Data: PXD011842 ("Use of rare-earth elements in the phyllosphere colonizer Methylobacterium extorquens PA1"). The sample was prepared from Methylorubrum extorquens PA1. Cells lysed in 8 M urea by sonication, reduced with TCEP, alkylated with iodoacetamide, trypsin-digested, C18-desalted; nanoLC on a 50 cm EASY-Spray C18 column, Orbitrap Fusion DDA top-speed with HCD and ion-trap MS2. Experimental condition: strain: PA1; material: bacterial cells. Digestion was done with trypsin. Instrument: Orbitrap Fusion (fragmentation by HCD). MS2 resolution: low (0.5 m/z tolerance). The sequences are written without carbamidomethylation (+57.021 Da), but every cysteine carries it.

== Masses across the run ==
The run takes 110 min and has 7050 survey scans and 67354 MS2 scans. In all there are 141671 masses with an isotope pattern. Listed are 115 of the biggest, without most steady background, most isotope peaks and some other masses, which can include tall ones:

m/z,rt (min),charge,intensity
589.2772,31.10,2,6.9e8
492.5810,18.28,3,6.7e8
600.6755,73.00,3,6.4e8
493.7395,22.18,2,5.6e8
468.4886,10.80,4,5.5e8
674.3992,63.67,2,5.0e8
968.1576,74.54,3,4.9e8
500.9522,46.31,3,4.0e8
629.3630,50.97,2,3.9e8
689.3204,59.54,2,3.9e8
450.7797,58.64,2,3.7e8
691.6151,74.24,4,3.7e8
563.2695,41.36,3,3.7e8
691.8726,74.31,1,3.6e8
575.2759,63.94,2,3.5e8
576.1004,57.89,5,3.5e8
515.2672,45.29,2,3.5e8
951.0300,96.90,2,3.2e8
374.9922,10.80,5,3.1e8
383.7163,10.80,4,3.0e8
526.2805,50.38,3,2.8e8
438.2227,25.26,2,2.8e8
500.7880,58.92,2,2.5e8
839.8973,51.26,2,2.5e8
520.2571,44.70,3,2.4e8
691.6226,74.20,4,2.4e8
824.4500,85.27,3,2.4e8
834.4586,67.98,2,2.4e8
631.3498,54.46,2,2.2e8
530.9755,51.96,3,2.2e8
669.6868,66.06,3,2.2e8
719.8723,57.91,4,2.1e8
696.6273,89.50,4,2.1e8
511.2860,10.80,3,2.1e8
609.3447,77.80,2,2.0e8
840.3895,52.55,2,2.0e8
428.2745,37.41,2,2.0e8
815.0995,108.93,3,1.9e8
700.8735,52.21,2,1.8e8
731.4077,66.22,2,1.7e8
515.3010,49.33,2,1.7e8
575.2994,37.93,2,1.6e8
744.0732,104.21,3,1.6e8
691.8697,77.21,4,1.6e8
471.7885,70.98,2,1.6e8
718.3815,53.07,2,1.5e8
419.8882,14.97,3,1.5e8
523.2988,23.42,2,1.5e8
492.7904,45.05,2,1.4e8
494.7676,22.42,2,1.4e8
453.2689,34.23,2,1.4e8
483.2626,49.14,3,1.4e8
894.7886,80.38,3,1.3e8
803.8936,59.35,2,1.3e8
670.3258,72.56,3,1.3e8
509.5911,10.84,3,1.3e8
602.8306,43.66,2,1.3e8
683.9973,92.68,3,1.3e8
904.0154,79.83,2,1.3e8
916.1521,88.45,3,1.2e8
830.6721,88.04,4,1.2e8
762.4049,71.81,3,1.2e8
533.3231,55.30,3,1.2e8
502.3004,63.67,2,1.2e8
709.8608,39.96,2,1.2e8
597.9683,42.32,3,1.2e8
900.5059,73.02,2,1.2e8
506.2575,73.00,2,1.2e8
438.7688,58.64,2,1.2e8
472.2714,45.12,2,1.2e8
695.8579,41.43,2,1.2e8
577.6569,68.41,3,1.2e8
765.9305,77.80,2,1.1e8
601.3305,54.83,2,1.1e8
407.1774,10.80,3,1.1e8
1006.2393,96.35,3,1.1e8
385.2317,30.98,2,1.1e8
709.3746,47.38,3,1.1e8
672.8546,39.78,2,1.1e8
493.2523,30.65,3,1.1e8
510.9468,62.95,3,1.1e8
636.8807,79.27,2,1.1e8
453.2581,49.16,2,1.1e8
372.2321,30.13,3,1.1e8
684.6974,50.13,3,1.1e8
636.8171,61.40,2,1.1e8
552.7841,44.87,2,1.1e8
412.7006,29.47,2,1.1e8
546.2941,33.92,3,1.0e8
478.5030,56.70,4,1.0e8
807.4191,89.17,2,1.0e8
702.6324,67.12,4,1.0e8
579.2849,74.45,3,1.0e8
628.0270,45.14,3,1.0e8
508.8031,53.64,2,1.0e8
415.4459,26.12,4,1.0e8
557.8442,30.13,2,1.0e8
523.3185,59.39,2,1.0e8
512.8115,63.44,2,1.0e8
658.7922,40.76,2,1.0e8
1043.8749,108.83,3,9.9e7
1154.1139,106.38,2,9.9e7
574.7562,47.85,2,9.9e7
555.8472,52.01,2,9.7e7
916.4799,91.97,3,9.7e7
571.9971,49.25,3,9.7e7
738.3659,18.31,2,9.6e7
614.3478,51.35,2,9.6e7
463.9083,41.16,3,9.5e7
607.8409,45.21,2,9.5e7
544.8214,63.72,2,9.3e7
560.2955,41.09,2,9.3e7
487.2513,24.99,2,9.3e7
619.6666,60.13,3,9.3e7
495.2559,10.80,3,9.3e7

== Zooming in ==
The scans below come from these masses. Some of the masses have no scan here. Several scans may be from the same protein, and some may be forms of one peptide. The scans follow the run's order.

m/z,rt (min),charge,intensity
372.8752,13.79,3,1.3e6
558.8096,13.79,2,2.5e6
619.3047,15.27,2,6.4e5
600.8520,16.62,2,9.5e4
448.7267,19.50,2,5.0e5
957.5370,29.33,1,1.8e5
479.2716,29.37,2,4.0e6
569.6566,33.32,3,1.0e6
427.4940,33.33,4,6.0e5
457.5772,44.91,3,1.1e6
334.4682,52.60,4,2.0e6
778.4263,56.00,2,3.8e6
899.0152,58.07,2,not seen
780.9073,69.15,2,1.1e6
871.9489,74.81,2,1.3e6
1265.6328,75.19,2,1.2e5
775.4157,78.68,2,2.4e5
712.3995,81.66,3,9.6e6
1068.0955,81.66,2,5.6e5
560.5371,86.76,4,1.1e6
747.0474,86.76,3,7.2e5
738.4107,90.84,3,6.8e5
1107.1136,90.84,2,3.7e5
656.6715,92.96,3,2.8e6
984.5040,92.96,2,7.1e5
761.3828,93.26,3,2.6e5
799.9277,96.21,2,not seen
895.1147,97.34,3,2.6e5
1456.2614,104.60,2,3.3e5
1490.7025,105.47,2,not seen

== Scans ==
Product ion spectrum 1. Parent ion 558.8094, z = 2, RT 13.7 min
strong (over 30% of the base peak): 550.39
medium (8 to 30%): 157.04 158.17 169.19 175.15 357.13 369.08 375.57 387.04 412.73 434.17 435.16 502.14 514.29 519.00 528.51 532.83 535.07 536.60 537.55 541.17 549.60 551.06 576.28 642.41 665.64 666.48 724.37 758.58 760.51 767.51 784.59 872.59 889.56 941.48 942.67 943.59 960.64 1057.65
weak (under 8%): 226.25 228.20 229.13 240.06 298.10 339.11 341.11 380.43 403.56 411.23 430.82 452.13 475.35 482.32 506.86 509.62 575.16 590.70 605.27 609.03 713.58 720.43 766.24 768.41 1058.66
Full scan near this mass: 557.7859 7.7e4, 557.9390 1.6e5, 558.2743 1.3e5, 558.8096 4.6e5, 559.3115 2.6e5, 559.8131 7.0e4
Fragment assignments:
mz,ion
157.04,y1-H2O
175.15,y1
228.20,b2
339.11,b3-H2O
357.13,b3
411.23,b4-NH3
475.35,y5
541.17,b5
576.28,y6
642.41,b6
713.58,b7
760.51,y8
767.51,b8-NH3
784.59,b8
889.56,y9
960.64,y10
Leading candidate: RAEALTAATGR (0.99)
From: Homoserine dehydrogenase (KEC54_11305, A0AAX3WKY6, Methylorubrum extorquens)

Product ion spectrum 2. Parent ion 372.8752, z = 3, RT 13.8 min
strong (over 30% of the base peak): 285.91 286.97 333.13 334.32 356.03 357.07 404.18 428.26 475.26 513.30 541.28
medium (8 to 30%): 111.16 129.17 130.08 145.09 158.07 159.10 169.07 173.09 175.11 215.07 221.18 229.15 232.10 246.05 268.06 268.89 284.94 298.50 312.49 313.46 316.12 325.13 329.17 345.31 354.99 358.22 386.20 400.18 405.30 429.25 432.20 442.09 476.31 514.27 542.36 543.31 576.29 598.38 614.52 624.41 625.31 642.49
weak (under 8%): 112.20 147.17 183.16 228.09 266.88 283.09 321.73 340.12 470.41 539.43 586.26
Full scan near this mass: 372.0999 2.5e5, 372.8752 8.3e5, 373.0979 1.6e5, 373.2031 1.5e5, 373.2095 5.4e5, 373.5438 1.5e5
The same neutral mass as scan 1, in a different charge state and at about the same time. The peaks in common include scan 1's b2, b5, y1, y5 and y6.
Fragment assignments:
mz,ion
158.07,y1-NH3
175.11,y1
215.07,y2-NH3 or b4^2+
228.09,b2
232.10,y2
316.12,y3-NH3
321.73,b6^2+
329.17,a3
333.13,y3
340.12,b3-NH3
345.31,y7^2+
357.07,b3 or b7^2+
386.20,y4-H2O
400.18,a4
404.18,y4
405.30,y4 13C
428.26,b4
429.25,b4 13C
475.26,y5
476.31,y5 13C
541.28,b5
542.36,b5 13C
576.29,y6
Leading candidate: RAEALTAATGR (0.99)
From: Homoserine dehydrogenase (KEC54_11305, A0AAX3WKY6, Methylorubrum extorquens)

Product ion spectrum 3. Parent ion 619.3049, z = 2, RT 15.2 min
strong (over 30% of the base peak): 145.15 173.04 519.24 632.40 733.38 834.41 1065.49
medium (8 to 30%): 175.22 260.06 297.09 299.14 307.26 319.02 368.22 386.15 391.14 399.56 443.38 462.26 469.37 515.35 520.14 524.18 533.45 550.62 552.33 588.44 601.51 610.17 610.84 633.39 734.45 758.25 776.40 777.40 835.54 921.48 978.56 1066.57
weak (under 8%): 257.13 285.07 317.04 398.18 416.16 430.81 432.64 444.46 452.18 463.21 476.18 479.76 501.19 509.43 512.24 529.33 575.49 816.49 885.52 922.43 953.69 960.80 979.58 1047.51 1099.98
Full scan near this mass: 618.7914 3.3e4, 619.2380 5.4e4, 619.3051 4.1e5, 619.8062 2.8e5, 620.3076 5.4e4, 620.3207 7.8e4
Fragment assignments:
mz,ion
145.15,a2
173.04,b2
175.22,y1
260.06,b3
299.14,b4-H2O
386.15,b5-H2O
391.14,y3
452.18,y9-H2O^2+
462.26,y4
463.21,y4 13C
501.19,y5-H2O
519.24,y5
520.14,y5 13C
533.45,y11^2+
610.17,parent-H2O^2+
632.40,y6
633.39,y6 13C
733.38,y7
734.45,y7 13C
776.40,b9
777.40,b9 13C
816.49,y8-H2O
834.41,y8
835.54,y8 13C
921.48,y9
922.43,y9 13C
978.56,y10
979.58,y10 13C
1047.51,y11-H2O
1065.49,y11
1066.57,y11 13C
Leading candidate: TASGSTTIGASER (0.99)
From: histidine kinase (cckA, A0A2N9ARD8, Methylorubrum extorquens)

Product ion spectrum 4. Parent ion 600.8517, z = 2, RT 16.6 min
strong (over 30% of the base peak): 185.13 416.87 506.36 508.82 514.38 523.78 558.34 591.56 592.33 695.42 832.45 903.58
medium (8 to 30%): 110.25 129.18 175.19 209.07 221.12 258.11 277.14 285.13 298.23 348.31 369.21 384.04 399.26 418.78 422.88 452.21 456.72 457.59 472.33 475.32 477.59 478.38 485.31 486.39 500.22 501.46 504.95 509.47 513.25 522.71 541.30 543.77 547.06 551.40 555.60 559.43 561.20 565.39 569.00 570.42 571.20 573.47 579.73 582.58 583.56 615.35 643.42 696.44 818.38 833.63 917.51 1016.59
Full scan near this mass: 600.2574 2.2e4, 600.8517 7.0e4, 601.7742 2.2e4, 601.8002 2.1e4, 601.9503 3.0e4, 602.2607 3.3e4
Fragment assignments:
mz,ion
175.19,y1
185.13,b2
298.23,b3
348.31,y7^2+
369.21,b4
416.87,y8^2+
478.38,a5
501.46,y5
506.36,b5
508.82,y10^2+
541.30,y6-NH3
558.34,y6
559.43,y6 13C
565.39,y11^2+
592.33,parent-H2O^2+
615.35,a6
643.42,b6
695.42,y7
696.44,y7 13C
832.45,y8
833.63,y8 13C
903.58,y9
1016.59,y10
Leading candidate: ALLAHHGAALAR (0.99)
From: Homoserine dehydrogenase (KEC54_11305, A0AAX3WKY6, Methylorubrum extorquens)

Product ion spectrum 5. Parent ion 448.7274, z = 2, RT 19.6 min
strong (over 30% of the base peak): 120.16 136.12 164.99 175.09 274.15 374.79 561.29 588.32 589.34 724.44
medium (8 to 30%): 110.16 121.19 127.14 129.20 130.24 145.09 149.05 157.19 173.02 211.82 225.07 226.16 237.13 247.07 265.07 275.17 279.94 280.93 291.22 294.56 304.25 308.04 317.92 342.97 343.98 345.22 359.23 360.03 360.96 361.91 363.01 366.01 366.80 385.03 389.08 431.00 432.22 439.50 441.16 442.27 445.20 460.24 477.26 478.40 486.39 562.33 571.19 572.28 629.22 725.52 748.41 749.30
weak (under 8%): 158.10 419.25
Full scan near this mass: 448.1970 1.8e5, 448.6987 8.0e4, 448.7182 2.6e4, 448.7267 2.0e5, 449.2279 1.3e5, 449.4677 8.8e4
Fragment assignments:
mz,ion
136.12,immonium Y
145.09,a2
173.02,b2
175.09,y1
274.15,y2
389.08,y3
419.25,b4-H2O
460.24,y4
561.29,y5
562.33,y5 13C
724.44,y6
725.52,y6 13C
Leading candidate: ATYTADVR (0.99)
From: Peroxiredoxin (BK022_14740, A0A1S1P4S2, Methylorubrum extorquens)

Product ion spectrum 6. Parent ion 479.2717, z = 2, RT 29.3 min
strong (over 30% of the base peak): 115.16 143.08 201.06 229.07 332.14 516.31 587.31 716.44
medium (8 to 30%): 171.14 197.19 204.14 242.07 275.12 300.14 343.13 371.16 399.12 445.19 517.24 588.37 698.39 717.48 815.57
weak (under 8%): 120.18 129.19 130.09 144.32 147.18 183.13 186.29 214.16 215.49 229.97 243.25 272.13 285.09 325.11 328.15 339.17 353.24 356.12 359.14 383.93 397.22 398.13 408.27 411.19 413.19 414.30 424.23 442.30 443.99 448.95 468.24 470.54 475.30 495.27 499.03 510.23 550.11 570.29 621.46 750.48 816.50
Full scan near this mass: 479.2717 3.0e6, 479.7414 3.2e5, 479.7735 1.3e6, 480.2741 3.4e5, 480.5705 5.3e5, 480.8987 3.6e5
Fragment assignments:
mz,ion
115.16,a2
143.08,b2
147.18,y1
204.14,y2
214.16,a3
242.07,b3
275.12,y3
332.14,y4
343.13,a4
353.24,b4-H2O
371.16,b4
424.23,b5-H2O
442.30,b5
445.19,y5
495.27,b6-H2O
516.31,y6
517.24,y6 13C
570.29,y7-NH3
587.31,y7
588.37,y7 13C
698.39,y8-H2O
716.44,y8
717.48,y8 13C
815.57,y9
816.50,y9 13C
Leading candidate: AAVEAALGAGK (0.99)
From: Homoserine dehydrogenase (KEC54_11305, A0AAX3WKY6, Methylorubrum extorquens)

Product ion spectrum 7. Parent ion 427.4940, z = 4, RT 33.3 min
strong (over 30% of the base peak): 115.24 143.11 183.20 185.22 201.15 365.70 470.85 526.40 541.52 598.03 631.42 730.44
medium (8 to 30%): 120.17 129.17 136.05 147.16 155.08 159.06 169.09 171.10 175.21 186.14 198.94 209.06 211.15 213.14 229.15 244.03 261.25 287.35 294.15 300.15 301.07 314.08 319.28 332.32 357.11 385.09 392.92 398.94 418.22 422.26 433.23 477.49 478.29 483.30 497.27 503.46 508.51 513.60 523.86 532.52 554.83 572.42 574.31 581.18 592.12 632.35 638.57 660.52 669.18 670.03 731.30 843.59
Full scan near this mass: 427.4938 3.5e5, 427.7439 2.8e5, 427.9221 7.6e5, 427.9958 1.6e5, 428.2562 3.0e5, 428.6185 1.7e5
Fragment assignments:
mz,ion
115.24,a2
129.17,y1-H2O
143.11,b2
147.16,y1
261.25,y2
332.32,y3
433.23,y4
477.49,y9^2+
532.52,y5 or y11-H2O^2+
541.52,y11^2+
598.03,y12^2+
631.42,y6
632.35,y6 13C
669.18,y14^2+
Leading candidate: AAVEAALGAGKHVVTANK (0.99)
From: Homoserine dehydrogenase (KEC54_11305, A0AAX3WKY6, Methylorubrum extorquens)

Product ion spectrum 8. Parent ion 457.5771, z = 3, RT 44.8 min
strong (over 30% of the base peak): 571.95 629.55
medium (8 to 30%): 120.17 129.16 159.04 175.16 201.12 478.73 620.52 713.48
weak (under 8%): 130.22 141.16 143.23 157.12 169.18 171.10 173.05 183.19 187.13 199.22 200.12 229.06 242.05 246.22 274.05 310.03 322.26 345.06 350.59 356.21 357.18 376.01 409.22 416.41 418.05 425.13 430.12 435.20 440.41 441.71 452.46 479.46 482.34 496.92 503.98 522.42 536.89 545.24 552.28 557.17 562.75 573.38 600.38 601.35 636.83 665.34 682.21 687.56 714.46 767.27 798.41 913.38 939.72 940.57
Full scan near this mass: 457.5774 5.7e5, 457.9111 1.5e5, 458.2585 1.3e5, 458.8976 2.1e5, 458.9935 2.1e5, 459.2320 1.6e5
Fragment assignments:
mz,ion
159.04,immonium W
175.16,y1
201.12,a2
246.22,y2
345.06,y3
357.18,y7^2+
435.20,y8^2+
478.73,y9^2+
545.24,y5
571.95,y10^2+
620.52,y11-H2O^2+
629.55,y11^2+
713.48,y7
714.46,y7 13C
Leading candidate: IDWSRPAAEVAR (0.99)
From: methionyl-tRNA formyltransferase (BK022_07215, A0A1S1P814, Methylorubrum extorquens)

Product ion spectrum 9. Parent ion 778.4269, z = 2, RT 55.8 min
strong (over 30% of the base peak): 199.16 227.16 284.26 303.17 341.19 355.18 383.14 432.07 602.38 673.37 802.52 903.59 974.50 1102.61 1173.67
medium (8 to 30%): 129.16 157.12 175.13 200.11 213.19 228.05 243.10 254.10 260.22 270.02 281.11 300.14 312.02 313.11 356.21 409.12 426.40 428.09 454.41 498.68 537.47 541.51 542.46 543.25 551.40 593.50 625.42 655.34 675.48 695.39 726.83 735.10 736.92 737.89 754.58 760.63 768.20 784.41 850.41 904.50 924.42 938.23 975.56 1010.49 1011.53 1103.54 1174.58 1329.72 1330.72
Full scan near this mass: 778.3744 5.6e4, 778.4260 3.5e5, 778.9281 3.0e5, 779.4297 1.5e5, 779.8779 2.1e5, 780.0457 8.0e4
Fragment assignments:
mz,ion
157.12,y1-H2O
175.13,y1
199.16,a2
227.16,b2
284.26,b3
303.17,y2
383.14,b4
426.40,a5
432.07,y3
454.41,b5
602.38,y5
625.42,a7
655.34,y6-H2O
673.37,y6
754.58,b8
784.41,y7-H2O
802.52,y7
903.59,y8
904.50,y8 13C
974.50,y9
975.56,y9 13C
1011.53,b11
1102.61,y10
1103.54,y10 13C
1173.67,y11
1174.58,y11 13C
1329.72,y13
1330.72,y13 13C
Leading candidate: LLGVAQATEAGIEQR (0.99)
From: Homoserine dehydrogenase (KEC54_11305, A0AAX3WKY6, Methylorubrum extorquens)

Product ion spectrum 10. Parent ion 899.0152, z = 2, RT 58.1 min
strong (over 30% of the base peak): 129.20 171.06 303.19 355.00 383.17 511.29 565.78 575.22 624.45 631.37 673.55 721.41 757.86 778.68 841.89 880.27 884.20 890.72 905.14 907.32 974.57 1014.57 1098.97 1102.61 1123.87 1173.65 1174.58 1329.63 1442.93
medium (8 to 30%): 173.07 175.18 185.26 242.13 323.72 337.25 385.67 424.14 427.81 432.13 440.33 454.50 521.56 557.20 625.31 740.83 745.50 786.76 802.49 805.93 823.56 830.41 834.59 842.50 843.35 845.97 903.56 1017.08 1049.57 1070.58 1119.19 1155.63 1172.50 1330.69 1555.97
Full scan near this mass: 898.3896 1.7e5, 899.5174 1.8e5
Against scan 9, this peptide measures about 241.18 Da heavier. Shared peaks include that scan's y3, y6, y7, y8, y9, y10, y11 and y13. Shifted by that mass: that scan's b4 to 624.45 (b6 here).
Fragment assignments:
mz,ion
175.18,y1
242.13,b2
303.19,y2
337.25,b3-H2O
432.13,y3
440.33,a4
624.45,b6
625.31,b6 13C
673.55,y6
778.68,y15^2+
802.49,y7
823.56,b8
842.50,y16^2+
903.56,y8
974.57,y9
1102.61,y10
1155.63,y11-H2O
1173.65,y11
1174.58,y11 13C
1329.63,y13
1330.69,y13 13C
1442.93,y14
1555.97,y15
Leading candidate: IKLLGVAQATEAGIEQR (0.99)
From: Homoserine dehydrogenase (KEC54_11305, A0AAX3WKY6, Methylorubrum extorquens)

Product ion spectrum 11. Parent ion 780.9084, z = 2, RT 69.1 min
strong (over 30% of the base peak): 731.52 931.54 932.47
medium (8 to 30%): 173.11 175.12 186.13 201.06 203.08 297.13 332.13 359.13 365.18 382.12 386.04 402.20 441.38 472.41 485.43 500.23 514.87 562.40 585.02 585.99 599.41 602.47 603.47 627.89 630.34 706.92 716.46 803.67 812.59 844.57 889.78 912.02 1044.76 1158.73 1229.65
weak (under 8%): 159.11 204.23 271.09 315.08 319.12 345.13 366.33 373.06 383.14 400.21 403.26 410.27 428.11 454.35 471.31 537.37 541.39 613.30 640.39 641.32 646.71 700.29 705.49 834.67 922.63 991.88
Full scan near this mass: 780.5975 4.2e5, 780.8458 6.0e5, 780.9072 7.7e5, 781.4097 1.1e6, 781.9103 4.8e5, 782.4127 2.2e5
Fragment assignments:
mz,ion
175.12,y1 or a2
186.13,b2-NH3
203.08,b2
315.08,b3-NH3
332.13,b3
402.20,y3
500.23,b5-NH3
602.47,y5
603.47,y5 13C
613.30,b6-NH3
630.34,b6
700.29,b7-NH3
731.52,y6
844.57,y7
931.54,y8
932.47,y8 13C
1044.76,y9
1158.73,y10
1229.65,y11
Leading candidate: MAEANISIESIVQR (0.99)
From: Homoserine dehydrogenase (KEC54_11305, A0AAX3WKY6, Methylorubrum extorquens)

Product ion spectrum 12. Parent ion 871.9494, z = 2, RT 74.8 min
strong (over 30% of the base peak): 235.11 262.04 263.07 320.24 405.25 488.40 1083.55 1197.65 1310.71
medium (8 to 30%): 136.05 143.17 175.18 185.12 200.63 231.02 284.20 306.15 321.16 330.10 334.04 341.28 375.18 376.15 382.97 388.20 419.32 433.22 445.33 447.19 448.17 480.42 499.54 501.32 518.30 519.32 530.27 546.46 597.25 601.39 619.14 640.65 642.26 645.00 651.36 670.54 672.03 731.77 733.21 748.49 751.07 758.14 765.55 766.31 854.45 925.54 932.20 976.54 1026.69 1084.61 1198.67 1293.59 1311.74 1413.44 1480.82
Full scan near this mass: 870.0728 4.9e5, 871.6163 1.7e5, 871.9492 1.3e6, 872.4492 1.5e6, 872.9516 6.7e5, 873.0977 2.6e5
Fragment assignments:
mz,ion
136.05,immonium Y
175.18,y1
235.11,a2
262.04,y2
263.07,b2
320.24,b3
375.18,y3
405.25,a4
433.22,b4
488.40,y4
518.30,a5
546.46,b5
651.36,y5
748.49,y6-NH3
765.55,y6
925.54,y7
1026.69,y8
1083.55,y9
1084.61,y9 13C
1197.65,y10
1198.67,y10 13C
1310.71,y11
1311.74,y11 13C
1480.82,y13
Leading candidate: VYGILNGTCNYILSR (0.99)
From: Homoserine dehydrogenase (KEC54_11305, A0AAX3WKY6, Methylorubrum extorquens)

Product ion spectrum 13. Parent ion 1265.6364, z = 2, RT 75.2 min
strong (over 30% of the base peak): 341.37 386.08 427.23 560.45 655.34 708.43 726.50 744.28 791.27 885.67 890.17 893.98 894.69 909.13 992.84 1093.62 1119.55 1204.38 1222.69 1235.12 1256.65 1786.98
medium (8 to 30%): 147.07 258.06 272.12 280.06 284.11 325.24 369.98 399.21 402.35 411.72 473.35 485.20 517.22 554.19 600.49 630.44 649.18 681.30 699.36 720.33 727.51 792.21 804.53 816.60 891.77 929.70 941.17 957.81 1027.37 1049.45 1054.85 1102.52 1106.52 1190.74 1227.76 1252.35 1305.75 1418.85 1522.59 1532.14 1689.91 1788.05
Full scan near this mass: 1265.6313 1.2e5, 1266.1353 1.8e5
Fragment assignments:
mz,ion
272.12,b3
325.24,b4-H2O
402.35,y4
485.20,y5-H2O
560.45,y6
655.34,b8-H2O
720.33,y7
744.28,b9
791.27,y8
792.21,y8 13C
890.17,y9
893.98,y19^2+
929.70,y20^2+
1102.52,y12-NH3
1119.55,y12
1190.74,y13
1256.65,parent-H2O^2+
1305.75,y14
1418.85,y15
1689.91,y18
1786.98,y19
1788.05,y19 13C
Leading candidate: AVTAEGSGAPGTLLDAAGTVACGTGAVR (0.99)
From: methionyl-tRNA formyltransferase (BK022_07215, A0A1S1P814, Methylorubrum extorquens)

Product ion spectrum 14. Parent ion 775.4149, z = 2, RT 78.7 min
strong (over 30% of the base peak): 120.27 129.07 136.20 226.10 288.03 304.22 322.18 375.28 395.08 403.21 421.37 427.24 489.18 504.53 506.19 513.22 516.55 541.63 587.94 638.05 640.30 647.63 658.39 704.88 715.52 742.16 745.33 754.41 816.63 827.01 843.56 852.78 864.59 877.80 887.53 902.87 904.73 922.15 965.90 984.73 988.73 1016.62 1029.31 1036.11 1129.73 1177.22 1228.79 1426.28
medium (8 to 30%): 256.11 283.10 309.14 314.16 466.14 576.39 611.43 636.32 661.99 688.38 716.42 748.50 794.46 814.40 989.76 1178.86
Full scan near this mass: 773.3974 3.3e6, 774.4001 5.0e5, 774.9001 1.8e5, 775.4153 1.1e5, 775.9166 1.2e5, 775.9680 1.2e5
Fragment assignments:
mz,ion
136.20,immonium Y
288.03,y2
304.22,b3-H2O
322.18,b3
403.21,b4-H2O
421.37,b4
658.39,y6
745.33,y7
816.63,y8
887.53,y9
1016.62,y10
1129.73,y11
1228.79,y12
Leading candidate: GYTVLEAASGIEALR (0.99)
From: histidine kinase (cckA, A0A2N9ARD8, Methylorubrum extorquens)

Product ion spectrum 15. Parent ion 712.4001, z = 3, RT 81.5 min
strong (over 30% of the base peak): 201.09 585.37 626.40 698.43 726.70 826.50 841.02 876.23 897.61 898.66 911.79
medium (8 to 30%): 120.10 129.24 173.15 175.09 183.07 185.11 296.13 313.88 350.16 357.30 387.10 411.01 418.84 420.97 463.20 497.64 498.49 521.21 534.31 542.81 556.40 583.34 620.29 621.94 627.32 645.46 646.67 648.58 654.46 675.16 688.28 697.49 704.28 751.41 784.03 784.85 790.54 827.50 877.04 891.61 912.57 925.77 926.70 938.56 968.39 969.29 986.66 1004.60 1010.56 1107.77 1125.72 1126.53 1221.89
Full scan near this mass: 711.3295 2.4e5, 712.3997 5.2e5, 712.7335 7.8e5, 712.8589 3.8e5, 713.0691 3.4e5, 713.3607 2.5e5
Fragment assignments:
mz,ion
173.15,a2
175.09,y1
183.07,b2-H2O
201.09,b2
296.13,b3-H2O
313.88,y5^2+
420.97,b8^2+
626.40,y5
627.32,y5 13C
648.58,y12^2+
697.49,y6
726.70,y13^2+
784.03,y14^2+
826.50,y7
827.50,y7 13C
876.23,y16^2+
897.61,y8
898.66,y8 13C
911.79,y17^2+
968.39,y18^2+
1010.56,y9
1125.72,b11
Leading candidate: EALAAIDRDGLLAEAPQLIR (0.99)
From: Homoserine dehydrogenase (KEC54_11305, A0AAX3WKY6, Methylorubrum extorquens)

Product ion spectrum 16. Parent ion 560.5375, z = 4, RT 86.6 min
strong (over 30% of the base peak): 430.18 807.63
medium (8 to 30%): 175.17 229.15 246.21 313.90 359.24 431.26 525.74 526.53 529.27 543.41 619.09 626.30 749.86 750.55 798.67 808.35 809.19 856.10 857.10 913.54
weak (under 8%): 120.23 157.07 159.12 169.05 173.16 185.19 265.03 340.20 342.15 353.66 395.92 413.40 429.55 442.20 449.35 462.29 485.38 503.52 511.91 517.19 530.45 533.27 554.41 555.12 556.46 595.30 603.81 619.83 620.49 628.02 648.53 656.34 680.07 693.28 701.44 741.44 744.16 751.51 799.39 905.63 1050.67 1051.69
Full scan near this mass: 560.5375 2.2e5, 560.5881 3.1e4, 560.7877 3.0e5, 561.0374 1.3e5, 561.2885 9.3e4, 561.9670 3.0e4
Fragment assignments:
mz,ion
120.23,immonium F
159.12,immonium W
175.17,y1
229.15,y2-NH3
246.21,y2
313.90,y6^2+
359.24,y3
430.18,y4
431.26,y4 13C
525.74,b10^2+
529.27,y5
530.45,y5 13C
543.41,b5
595.30,y10^2+
619.09,b11^2+
626.30,y6
656.34,b6
741.44,y7
749.86,b13^2+
798.67,b14-H2O^2+
807.63,b14^2+
856.10,b15^2+
905.63,b16^2+
913.54,b9
1050.67,b10
1051.69,b10 13C
Leading candidate: DRGVDLSGLHWFDDPVALAR (0.99)
From: Homoserine dehydrogenase (KEC54_11305, A0AAX3WKY6, Methylorubrum extorquens)

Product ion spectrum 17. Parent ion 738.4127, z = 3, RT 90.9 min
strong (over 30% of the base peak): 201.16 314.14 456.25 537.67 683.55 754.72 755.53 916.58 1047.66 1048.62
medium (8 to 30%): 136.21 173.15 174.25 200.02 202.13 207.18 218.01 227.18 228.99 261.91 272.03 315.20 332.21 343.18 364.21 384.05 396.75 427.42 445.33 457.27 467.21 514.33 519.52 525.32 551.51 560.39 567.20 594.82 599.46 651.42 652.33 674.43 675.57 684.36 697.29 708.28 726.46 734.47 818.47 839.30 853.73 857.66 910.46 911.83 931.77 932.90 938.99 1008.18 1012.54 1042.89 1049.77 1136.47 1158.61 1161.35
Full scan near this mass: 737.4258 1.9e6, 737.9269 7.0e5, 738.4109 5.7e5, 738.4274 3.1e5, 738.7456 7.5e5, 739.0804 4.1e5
Fragment assignments:
mz,ion
136.21,immonium Y
314.14,b3
427.42,y9^2+
456.25,y4
457.27,y4 13C
537.67,b11^2+
551.51,y5-H2O
652.33,y13^2+
683.55,y7
726.46,b8
754.72,y8
755.53,y8 13C
839.30,b9
853.73,y9
910.46,b10
Leading candidate: LAEANGVALAYEASVAGGIPVIK (0.90)
From: Homoserine dehydrogenase (KEC54_11305, A0AAX3WKY6, Methylorubrum extorquens)

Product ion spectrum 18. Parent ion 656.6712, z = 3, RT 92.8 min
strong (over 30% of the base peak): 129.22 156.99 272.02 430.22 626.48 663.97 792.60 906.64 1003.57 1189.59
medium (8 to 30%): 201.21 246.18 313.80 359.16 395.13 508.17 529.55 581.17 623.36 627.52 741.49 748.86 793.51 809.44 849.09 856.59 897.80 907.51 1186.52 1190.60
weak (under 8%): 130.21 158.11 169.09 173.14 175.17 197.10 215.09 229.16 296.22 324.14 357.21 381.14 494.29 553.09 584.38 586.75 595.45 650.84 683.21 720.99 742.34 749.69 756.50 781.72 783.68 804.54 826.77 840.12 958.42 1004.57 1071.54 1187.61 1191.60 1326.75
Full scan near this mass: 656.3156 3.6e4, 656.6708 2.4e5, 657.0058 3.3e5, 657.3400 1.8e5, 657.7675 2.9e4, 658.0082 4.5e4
Compared with scan 16, the neutral mass is about 271.13 Da lighter. The peaks in common include scan 16's y1, y2, y3, y4, y6, y6^2+, y7 and y10^2+. Moved by the same mass: scan 16's b5 to 272.02 (b3 here).
Fragment assignments:
mz,ion
129.22,a2
156.99,b2
175.17,y1
229.16,y2-NH3
246.18,y2
272.02,b3
313.80,y6^2+
357.21,a4
359.16,y3
430.22,y4
529.55,y5 or b6
595.45,y10^2+
626.48,y6
627.52,y6 13C
650.84,parent-H2O^3+
663.97,y11^2+
741.49,y7
742.34,y7 13C
748.86,y13^2+
792.60,y14^2+
840.12,y15-H2O^2+
849.09,y15^2+
856.59,y8
897.80,b17^2+ or y16-H2O^2+
906.64,y16^2+
1003.57,y9
1004.57,y9 13C
1189.59,y10
1190.60,y10 13C
1326.75,y11
Leading candidate: GVDLSGLHWFDDPVALAR (0.99)
From: Homoserine dehydrogenase (KEC54_11305, A0AAX3WKY6, Methylorubrum extorquens)

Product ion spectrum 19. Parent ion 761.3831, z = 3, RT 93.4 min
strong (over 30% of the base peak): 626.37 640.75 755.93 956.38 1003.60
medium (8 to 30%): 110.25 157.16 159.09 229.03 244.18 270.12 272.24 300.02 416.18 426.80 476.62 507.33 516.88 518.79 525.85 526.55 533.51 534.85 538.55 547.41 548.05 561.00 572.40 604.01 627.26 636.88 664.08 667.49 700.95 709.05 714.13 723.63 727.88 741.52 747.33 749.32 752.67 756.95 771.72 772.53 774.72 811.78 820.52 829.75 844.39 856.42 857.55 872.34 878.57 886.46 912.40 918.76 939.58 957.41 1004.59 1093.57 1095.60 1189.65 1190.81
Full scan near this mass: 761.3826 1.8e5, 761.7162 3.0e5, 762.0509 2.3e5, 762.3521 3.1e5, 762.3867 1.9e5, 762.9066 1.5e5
Fragment assignments: none made
Leading candidate: unassigned

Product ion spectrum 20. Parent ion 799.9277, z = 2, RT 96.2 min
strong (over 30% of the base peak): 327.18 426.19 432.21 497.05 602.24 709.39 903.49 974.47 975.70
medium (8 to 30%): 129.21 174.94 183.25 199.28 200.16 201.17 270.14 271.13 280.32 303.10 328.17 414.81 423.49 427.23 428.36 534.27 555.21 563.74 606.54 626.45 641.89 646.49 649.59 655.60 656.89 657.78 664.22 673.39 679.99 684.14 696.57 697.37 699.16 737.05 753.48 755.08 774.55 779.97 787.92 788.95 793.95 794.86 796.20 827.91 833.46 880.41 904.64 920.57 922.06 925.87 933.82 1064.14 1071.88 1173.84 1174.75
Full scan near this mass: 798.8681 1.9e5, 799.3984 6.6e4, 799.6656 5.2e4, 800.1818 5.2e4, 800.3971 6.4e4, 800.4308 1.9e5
Relative to scan 9, this peptide measures about 43.00 Da heavier. Recurring here: scan 9's y1, y2, y3, y5, y6, y8 and y9. Moved by the same mass: that scan's b2 to 270.14, b3 to 327.18, b4 to 426.19, b5 to 497.05.
Fragment assignments:
mz,ion
129.21,a1
174.94,y1
270.14,b2
303.10,y2
327.18,b3
426.19,b4
432.21,y3
497.05,b5
602.24,y5
673.39,y6
696.57,b7
903.49,y8
904.64,y8 13C
974.47,y9
Leading candidate: [+43.0058]-LLGVAQATEAGIEQR (0.90)
From: Homoserine dehydrogenase (KEC54_11305, A0AAX3WKY6, Methylorubrum extorquens)

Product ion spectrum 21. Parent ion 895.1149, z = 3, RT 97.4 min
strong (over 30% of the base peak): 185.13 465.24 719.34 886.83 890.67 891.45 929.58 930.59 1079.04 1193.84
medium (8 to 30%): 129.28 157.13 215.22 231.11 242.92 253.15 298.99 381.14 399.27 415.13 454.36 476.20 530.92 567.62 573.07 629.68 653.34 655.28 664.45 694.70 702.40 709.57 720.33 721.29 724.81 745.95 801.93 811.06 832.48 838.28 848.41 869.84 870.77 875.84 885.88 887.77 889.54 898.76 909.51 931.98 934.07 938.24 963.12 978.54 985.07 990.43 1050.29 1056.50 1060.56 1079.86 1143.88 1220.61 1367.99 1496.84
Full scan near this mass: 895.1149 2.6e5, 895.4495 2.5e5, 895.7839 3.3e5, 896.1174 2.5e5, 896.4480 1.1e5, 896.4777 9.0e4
Fragment assignments:
mz,ion
157.13,a2 or y1-H2O
185.13,b2
399.27,b4
465.24,y9^2+
476.20,y4
530.92,y10^2+
719.34,y7
832.48,y8
869.84,y16^2+
898.76,y17^2+
929.58,y9
930.59,y9 13C
934.07,y18^2+
1050.29,y20^2+
1056.50,b11-H2O
1060.56,y10
1193.84,y23^2+
1496.84,y14
Leading candidate: LAITEGMTAGELHDALMPLGADLMGR (0.99)
From: methionyl-tRNA formyltransferase (BK022_07215, A0A1S1P814, Methylorubrum extorquens)

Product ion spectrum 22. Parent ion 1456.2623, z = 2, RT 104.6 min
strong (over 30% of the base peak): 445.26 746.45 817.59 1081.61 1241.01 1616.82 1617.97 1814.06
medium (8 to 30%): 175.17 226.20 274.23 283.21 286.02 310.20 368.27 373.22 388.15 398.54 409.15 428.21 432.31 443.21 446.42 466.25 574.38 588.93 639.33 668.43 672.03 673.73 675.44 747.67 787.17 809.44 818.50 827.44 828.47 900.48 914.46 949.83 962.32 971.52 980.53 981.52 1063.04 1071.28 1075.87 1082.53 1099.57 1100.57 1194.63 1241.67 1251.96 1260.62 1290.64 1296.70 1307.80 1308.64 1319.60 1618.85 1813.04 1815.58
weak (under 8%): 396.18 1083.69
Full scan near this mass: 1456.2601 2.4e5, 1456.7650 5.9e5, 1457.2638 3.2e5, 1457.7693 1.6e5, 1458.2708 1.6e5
Fragment assignments:
mz,ion
175.17,y1
274.23,y2
428.21,y4-NH3
432.31,b5
445.26,y4
446.42,y4 13C
574.38,y5
639.33,b7-H2O
675.44,y6
746.45,y7
809.44,b9-H2O
817.59,y8
818.50,y8 13C
827.44,b9
828.47,b9 13C
914.46,b10
971.52,b11
980.53,y9
981.52,y9 13C
1081.61,y10
1099.57,b12
1100.57,b12 13C
1194.63,y11
1241.01,y24^2+
1307.80,y12
1308.64,y12 13C
1616.82,y15
1617.97,y15 13C
1813.04,y17 or b19-H2O
1814.06,b19-NH3
Leading candidate: AASSDPQGLSGQPVPLVLITYAATEGNVR (0.99)
From: Homoserine dehydrogenase (KEC54_11305, A0AAX3WKY6, Methylorubrum extorquens)

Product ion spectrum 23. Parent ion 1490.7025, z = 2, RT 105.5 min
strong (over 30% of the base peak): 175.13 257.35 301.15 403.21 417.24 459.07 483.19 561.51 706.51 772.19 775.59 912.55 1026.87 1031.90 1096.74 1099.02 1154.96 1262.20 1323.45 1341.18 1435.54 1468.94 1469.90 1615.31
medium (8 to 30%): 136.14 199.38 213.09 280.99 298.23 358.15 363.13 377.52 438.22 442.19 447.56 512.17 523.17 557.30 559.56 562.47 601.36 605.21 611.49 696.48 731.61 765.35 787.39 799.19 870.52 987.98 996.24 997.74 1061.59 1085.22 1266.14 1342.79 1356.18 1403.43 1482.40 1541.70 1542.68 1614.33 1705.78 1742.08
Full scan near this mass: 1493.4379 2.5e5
Fragment assignments: none made
Leading candidate: none found

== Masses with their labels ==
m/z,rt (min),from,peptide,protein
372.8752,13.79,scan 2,RAEALTAATGR,Homoserine dehydrogenase (A0AAX3WKY6)
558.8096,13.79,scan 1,RAEALTAATGR,Homoserine dehydrogenase (A0AAX3WKY6)
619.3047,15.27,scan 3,TASGSTTIGASER,cckA
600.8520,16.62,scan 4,ALLAHHGAALAR,Homoserine dehydrogenase (A0AAX3WKY6)
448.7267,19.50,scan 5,ATYTADVR,Peroxiredoxin (A0A1S1P4S2)
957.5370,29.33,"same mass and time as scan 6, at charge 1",AAVEAALGAGK,Homoserine dehydrogenase (A0AAX3WKY6)
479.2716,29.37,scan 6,AAVEAALGAGK,Homoserine dehydrogenase (A0AAX3WKY6)
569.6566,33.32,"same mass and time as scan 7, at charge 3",AAVEAALGAGKHVVTANK,Homoserine dehydrogenase (A0AAX3WKY6)
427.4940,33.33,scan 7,AAVEAALGAGKHVVTANK,Homoserine dehydrogenase (A0AAX3WKY6)
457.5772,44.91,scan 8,IDWSRPAAEVAR,methionyl-tRNA formyltransferase (A0A1S1P814)
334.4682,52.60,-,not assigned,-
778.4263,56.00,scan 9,LLGVAQATEAGIEQR,Homoserine dehydrogenase (A0AAX3WKY6)
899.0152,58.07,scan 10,IKLLGVAQATEAGIEQR,Homoserine dehydrogenase (A0AAX3WKY6)
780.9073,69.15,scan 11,MAEANISIESIVQR,Homoserine dehydrogenase (A0AAX3WKY6)
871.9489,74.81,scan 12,VYGILNGTCNYILSR,Homoserine dehydrogenase (A0AAX3WKY6)
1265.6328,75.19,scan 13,AVTAEGSGAPGTLLDAAGTVACGTGAVR,methionyl-tRNA formyltransferase (A0A1S1P814)
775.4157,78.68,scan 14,GYTVLEAASGIEALR,cckA
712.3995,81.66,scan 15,EALAAIDRDGLLAEAPQLIR,Homoserine dehydrogenase (A0AAX3WKY6)
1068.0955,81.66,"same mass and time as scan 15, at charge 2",EALAAIDRDGLLAEAPQLIR,Homoserine dehydrogenase (A0AAX3WKY6)
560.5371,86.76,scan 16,DRGVDLSGLHWFDDPVALAR,Homoserine dehydrogenase (A0AAX3WKY6)
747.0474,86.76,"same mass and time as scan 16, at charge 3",DRGVDLSGLHWFDDPVALAR,Homoserine dehydrogenase (A0AAX3WKY6)
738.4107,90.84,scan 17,LAEANGVALAYEASVAGGIPVIK,Homoserine dehydrogenase (A0AAX3WKY6)
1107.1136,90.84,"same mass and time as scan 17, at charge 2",LAEANGVALAYEASVAGGIPVIK,Homoserine dehydrogenase (A0AAX3WKY6)
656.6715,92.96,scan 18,GVDLSGLHWFDDPVALAR,Homoserine dehydrogenase (A0AAX3WKY6)
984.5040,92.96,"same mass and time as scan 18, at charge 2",GVDLSGLHWFDDPVALAR,Homoserine dehydrogenase (A0AAX3WKY6)
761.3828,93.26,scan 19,not assigned,-
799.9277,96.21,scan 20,[+43.0058]-LLGVAQATEAGIEQR,Homoserine dehydrogenase (A0AAX3WKY6)
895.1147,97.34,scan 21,LAITEGMTAGELHDALMPLGADLMGR,methionyl-tRNA formyltransferase (A0A1S1P814)
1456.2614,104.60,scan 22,AASSDPQGLSGQPVPLVLITYAATEGNVR,Homoserine dehydrogenase (A0AAX3WKY6)
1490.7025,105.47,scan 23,not assigned,-

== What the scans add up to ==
- Scans 1, 2, 4, 6, 7, 9, 10, 11, 12, 15, 16, 17, 18, 20 and 22: 13 peptides of Homoserine dehydrogenase (KEC54_11305, A0AAX3WKY6, Methylorubrum extorquens). These scans cover residues 26-36, 51-70, 90-142, 156-170, 248-264, 370-383 and 388-436 of its 440 residues.
- Scans 3 and 14: 2 peptides of histidine kinase (cckA, A0A2N9ARD8, Methylorubrum extorquens). These scans cover residues 616-628 and 692-706 of its 788 residues.
- Scans 8, 13 and 21: 3 peptides of methionyl-tRNA formyltransferase (BK022_07215, A0A1S1P814, Methylorubrum extorquens). These scans cover residues 153-178, 211-222 and 251-278 of its 297 residues.